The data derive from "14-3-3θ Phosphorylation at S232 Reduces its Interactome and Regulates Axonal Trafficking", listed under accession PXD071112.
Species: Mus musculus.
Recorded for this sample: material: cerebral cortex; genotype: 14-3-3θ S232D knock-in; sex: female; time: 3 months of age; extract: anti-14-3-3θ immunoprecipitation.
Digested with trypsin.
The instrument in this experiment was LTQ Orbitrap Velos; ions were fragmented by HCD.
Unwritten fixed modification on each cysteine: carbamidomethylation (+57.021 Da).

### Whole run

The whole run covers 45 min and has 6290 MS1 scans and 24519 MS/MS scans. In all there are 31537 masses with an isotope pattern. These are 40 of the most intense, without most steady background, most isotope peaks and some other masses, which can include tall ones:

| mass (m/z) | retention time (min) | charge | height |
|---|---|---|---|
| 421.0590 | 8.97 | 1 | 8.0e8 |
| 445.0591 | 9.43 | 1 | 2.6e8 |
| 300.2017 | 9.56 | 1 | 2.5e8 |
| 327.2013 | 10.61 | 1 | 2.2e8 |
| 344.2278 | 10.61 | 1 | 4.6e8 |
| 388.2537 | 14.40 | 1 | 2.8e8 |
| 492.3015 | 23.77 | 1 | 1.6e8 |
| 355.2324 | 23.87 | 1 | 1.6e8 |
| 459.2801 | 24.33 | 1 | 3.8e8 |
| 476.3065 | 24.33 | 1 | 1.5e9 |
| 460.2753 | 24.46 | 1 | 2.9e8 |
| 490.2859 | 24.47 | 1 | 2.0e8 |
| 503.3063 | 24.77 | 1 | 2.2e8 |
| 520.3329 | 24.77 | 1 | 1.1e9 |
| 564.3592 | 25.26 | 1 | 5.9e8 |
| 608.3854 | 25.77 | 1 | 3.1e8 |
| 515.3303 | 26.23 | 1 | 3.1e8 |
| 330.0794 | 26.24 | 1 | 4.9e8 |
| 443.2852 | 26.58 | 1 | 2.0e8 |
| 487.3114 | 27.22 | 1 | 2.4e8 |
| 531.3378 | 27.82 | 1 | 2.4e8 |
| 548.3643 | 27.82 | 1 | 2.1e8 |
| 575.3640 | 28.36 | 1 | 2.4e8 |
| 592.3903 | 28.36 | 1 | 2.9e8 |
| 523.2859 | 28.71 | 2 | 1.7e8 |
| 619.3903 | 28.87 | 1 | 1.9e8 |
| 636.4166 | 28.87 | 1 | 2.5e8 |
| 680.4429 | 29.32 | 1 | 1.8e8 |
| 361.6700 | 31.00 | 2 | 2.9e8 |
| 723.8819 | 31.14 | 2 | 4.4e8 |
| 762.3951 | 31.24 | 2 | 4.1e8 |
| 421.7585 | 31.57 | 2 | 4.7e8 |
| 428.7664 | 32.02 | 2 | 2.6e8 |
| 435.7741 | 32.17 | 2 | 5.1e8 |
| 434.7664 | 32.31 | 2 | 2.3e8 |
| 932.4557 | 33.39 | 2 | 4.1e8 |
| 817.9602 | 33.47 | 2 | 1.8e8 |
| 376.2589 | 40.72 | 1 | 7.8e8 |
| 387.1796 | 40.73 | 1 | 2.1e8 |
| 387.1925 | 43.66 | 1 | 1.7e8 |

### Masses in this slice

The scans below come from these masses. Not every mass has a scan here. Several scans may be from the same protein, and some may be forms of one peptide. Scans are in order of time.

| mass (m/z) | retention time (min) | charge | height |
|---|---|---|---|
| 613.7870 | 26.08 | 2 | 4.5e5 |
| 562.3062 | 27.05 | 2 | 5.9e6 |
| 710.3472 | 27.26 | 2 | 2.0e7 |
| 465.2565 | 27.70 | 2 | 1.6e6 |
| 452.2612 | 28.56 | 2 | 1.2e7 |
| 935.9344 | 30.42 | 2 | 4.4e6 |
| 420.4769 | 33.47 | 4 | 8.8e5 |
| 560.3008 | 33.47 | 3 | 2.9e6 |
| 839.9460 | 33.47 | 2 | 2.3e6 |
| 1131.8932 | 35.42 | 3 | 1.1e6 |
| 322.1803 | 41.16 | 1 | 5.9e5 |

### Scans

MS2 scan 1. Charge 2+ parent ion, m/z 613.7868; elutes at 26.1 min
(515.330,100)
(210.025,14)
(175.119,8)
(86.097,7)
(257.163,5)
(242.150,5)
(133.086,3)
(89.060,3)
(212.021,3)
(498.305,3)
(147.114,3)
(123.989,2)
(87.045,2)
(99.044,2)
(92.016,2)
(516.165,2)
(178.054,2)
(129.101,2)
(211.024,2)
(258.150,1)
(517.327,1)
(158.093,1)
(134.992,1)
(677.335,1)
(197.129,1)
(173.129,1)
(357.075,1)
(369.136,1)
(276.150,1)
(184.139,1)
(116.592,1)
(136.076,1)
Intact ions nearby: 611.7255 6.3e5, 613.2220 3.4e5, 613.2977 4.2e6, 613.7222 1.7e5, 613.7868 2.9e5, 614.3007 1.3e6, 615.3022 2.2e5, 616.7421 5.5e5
Assignments: no assignments
Candidate peptides: no reliable match

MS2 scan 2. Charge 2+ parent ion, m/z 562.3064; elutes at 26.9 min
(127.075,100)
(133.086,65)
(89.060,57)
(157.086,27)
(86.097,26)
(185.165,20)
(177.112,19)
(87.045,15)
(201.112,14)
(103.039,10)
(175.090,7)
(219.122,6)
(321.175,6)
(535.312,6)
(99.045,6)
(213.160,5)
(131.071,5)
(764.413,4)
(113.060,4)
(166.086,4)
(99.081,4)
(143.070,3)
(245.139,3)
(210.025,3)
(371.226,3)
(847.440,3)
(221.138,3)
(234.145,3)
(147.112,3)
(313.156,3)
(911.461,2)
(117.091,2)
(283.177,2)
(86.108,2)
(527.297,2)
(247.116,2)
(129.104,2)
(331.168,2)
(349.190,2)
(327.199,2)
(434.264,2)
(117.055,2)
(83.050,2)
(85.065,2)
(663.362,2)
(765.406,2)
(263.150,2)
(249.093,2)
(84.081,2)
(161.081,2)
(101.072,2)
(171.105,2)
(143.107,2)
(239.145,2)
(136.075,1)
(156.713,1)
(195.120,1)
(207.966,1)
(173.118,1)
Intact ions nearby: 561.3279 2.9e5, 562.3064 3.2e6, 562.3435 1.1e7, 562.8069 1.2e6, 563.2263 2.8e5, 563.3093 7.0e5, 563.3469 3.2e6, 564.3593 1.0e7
Assignments: 147.112 = y1 +K | 234.145 = y2 +S | 321.175 = y3 +S | 434.264 = y4 +L | 535.312 = y5 +T | 663.362 = y6 +Q | 764.413 = y7 +T | 911.461 = y8 +M(ox) | 213.160 = b2 +IV | 129.104 = y1-18 | 185.165 = a2 | 84.081 = imm K-17 | 86.097 = imm L/I | 101.072 = imm Q
Candidate peptides:
  IVM(ox)TQTLSSK - 0.75

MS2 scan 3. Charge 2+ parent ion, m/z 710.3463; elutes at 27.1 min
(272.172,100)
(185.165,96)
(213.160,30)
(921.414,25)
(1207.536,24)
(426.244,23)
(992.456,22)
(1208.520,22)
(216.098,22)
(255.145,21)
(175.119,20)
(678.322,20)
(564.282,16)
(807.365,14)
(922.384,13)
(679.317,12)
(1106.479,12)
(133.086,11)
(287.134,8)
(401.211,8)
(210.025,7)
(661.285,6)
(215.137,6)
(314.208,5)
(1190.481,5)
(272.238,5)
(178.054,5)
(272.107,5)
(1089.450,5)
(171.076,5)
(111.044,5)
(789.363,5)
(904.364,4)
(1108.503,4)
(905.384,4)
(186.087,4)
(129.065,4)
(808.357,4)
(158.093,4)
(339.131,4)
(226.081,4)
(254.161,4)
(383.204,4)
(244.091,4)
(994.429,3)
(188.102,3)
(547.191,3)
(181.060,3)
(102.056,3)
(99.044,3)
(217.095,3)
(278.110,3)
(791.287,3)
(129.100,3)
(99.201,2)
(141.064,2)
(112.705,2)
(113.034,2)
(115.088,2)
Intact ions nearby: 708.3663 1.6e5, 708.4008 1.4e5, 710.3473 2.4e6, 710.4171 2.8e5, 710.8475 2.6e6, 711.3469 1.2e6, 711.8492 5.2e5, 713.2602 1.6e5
Assignments: 175.119 = y1 +R | 272.172 = y2 +P | 401.211 = y3 +E | 564.282 = y4 +Y | 678.322 = y5 +N | 807.365 = y6 +E | 921.414 = y7 +N | 992.456 = y8 +A | 1106.479 = y9 +N | 1207.536 = y10 +T | 213.160 = b2 +VI | 314.208 = b3 +T | 158.093 = y1-17 | 254.161 = y2-18 | 255.145 = y2-17 | 383.204 = y3-18 | 789.363 = y6-18 | 1089.450 = y9-17 | 185.165 = a2 | 186.087 = internal NA | 188.102 = internal TN-28 | 215.137 = internal IT | 216.098 = internal TN | 226.081 = internal NE-18 | 244.091 = internal NE | 287.134 = internal TNA | 102.056 = imm E
Candidate peptides:
  VITNANENYEPR - 0.99

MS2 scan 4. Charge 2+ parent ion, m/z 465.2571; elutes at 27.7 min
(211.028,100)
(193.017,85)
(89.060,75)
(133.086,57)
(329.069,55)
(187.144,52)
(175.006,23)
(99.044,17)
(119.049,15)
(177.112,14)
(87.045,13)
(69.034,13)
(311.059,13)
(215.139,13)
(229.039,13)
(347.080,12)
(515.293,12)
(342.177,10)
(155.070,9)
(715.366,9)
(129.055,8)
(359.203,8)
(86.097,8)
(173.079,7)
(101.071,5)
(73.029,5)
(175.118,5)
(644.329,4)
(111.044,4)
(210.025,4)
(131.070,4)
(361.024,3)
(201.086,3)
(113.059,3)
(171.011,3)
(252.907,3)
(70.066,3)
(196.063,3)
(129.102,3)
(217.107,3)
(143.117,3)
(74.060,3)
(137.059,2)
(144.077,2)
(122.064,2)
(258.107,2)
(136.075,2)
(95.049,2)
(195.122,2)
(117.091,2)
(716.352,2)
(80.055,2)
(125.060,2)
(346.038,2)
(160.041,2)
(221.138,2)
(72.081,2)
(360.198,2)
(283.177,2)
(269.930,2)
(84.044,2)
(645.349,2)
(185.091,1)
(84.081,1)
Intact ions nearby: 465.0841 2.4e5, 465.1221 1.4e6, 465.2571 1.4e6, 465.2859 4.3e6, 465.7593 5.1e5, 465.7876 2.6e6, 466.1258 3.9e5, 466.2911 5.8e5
Assignments: 175.118 = y1 +R | 359.203 = y3 +PS | 515.293 = y5 +GV | 644.329 = y6 +E | 715.366 = y7 +A | 215.139 = b2 +TL | 342.177 = y3-17 | 74.060 = a1 | 187.144 = a2 | 70.066 = imm P | 72.081 = imm V | 84.044 = imm E-18 | 86.097 = imm L/I
Candidate peptides:
  TLAEGVPSR - 0.98

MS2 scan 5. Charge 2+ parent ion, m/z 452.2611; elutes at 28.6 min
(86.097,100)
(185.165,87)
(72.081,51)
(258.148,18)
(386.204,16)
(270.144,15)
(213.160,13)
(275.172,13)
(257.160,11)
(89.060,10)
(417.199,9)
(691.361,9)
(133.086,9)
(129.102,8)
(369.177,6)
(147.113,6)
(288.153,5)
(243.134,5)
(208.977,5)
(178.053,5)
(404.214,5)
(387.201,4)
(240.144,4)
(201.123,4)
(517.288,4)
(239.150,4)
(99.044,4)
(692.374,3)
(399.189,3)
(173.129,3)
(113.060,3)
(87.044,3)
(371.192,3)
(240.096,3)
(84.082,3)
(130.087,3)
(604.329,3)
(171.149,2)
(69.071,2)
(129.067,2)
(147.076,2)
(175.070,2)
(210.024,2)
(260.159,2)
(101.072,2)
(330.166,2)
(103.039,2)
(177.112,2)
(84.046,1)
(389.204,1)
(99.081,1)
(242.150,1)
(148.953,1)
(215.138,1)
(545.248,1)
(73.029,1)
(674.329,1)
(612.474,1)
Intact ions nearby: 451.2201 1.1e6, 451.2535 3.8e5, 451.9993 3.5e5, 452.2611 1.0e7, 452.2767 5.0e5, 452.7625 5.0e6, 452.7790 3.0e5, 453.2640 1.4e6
Assignments: 147.113 = y1 +K | 275.172 = y2 +Q | 404.214 = y3 +E | 604.329 = y5 +SI | 691.361 = y6 +S | 213.160 = b2 +VI | 129.102 = y1-18 | 130.087 = y1-17 | 257.160 = y2-18 | 258.148 = y2-17 | 386.204 = y3-18 | 674.329 = y6-17 | 185.165 = a2 | 147.076 = internal SS-28 | 173.129 = internal IS-28 | 175.070 = internal SS | 201.123 = internal IS | 215.138 = internal IE-28 | 243.134 = internal IE | 330.166 = internal SIE | 371.192 = internal IEQ | 417.199 = internal SSIE | 72.081 = imm V | 84.046 = imm E-18 | 84.082 = imm K-17 | 86.097 = imm L/I | 101.072 = imm Q
Candidate peptides:
  VISSIEQK - 0.80
  VLSSIEQK - 0.15
These differ only by I and L, which have the same mass.

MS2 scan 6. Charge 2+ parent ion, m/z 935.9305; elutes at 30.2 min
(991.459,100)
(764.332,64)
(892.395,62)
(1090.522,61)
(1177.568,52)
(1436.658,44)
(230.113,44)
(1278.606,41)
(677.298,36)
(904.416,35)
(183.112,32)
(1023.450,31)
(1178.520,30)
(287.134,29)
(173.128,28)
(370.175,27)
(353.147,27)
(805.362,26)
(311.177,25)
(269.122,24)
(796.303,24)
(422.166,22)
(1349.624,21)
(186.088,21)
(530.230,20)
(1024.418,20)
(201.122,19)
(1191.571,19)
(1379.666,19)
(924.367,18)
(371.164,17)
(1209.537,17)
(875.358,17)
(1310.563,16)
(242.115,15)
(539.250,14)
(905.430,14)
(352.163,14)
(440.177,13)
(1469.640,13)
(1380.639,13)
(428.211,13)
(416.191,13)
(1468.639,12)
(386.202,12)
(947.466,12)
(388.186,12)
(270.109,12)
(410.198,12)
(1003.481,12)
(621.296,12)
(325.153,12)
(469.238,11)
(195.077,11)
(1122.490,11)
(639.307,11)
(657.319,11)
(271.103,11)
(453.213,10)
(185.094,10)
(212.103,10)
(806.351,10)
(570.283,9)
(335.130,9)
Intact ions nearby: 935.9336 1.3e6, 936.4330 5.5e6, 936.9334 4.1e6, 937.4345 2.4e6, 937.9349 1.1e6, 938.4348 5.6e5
Assignments: 1090.522 = y8 | 1177.568 = y9 +S | 242.115 = b3-64
Candidate peptides:
  SAM(ox)ASLDSEVREECLR isolated at M+2 - 0.50

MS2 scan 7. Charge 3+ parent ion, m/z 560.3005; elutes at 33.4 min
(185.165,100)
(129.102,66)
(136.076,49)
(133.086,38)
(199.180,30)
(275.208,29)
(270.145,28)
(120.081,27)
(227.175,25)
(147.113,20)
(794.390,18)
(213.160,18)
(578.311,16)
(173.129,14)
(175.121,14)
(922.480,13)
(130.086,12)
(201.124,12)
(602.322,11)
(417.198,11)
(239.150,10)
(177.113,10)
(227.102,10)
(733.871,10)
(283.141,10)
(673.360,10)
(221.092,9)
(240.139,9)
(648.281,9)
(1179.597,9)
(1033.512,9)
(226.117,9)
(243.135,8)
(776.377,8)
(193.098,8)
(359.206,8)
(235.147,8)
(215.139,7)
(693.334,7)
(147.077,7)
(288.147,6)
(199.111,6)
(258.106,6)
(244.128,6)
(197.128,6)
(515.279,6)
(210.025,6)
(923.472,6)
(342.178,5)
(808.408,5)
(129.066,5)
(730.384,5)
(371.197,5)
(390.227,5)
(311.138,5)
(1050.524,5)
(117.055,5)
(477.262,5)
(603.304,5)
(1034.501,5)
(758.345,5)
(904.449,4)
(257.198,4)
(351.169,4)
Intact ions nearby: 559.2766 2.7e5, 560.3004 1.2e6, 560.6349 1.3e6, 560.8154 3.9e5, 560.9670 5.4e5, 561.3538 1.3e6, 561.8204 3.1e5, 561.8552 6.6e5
Assignments: 147.113 = y1 +K | 275.208 = y2 +K | 390.227 = y3 +D | 477.262 = y4 +S | 578.311 = y5 +T | 693.334 = y6 +D | 794.390 = y7 +T | 922.480 = y8 +K | 1050.524 = y9 +Q | 1179.597 = y10 +E | 733.871 = y13^2 +SSI | 213.160 = b2 +VI | 129.102 = y1-18 | 130.086 = y1-17 | 257.198 = y2-18 | 776.377 = y7-18 | 1033.512 = y9-17 | 185.165 = a2 | 417.198 = internal SSIE
Candidate peptides:
  VISSIEQKTDTSDKK - 0.99

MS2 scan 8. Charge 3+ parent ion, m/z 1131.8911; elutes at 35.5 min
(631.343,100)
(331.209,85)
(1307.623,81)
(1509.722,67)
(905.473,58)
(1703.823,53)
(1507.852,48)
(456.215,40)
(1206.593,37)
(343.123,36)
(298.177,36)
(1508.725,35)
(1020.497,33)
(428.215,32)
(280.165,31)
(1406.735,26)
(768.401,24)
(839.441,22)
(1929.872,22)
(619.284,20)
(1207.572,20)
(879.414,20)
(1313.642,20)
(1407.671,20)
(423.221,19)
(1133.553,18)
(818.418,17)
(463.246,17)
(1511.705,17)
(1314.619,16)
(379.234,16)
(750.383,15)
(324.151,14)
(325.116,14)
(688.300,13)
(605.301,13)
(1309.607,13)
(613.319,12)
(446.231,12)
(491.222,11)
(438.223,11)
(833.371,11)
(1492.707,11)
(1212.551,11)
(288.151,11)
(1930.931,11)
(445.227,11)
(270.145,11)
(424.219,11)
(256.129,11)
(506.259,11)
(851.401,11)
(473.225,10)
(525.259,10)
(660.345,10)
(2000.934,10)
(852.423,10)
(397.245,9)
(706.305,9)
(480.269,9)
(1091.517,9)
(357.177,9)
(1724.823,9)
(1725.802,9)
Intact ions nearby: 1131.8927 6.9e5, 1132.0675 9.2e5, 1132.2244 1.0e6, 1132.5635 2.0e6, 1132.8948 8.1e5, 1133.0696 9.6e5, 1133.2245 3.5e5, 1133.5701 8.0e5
Assignments: 463.246 = y4 | 631.343 = y6 +PA | 768.401 = y7 +H | 839.441 = y8 +A | 1313.642 = y12 | 1509.722 = y14 +PV | 1724.823 = y16 +SQ | 446.231 = y4-17 | 613.319 = y6-18 | 750.383 = y7-18 | 1492.707 = y14-17 | 343.123 = b4-17 | 456.215 = b5-17 | 619.284 = b6-17 | 706.305 = b7-17 | 818.418 = b8-18 | 1091.517 = b11-18 | 270.145 = internal PAT | 280.165 = internal PVT-18 | 298.177 = internal PVT
Candidate peptides:
  QSSGLYSLSSVVSVTSSSQPVTCNVAHPATNTK - 0.60

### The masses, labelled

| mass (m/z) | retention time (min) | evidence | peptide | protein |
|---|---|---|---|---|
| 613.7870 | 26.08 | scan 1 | unassigned | - |
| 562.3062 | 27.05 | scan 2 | IVM(ox)TQTLSSK (uncertain) | - |
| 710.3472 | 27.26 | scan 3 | VITNANENYEPR | C1qb |
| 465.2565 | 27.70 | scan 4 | TLAEGVPSR | Igkv12-44 |
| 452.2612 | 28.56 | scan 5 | VISSIEQK (I or L uncertain) | Ywhaq (or a close relative) |
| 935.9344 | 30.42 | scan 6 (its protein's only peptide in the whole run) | SAM(ox)ASLDSEVREECLR isolated at M+2 (uncertain) | Mcoln2, if the peptide is right (rests on one peptide) |
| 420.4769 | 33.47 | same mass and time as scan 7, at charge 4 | VISSIEQKTDTSDKK | Ywhaq |
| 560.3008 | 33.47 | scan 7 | VISSIEQKTDTSDKK | Ywhaq |
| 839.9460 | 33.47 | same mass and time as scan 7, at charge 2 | VISSIEQKTDTSDKK | Ywhaq |
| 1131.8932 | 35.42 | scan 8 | QSSGLYSLSSVVSVTSSSQPVTCNVAHPATNTK (uncertain) | - |
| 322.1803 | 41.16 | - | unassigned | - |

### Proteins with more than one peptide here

- Scans 5 and 7: 2 peptides of 14-3-3 protein theta (Ywhaq, P68254). These scans cover residues 61-75 of its 245 residues. 1 of the peptides could also come from a close relative.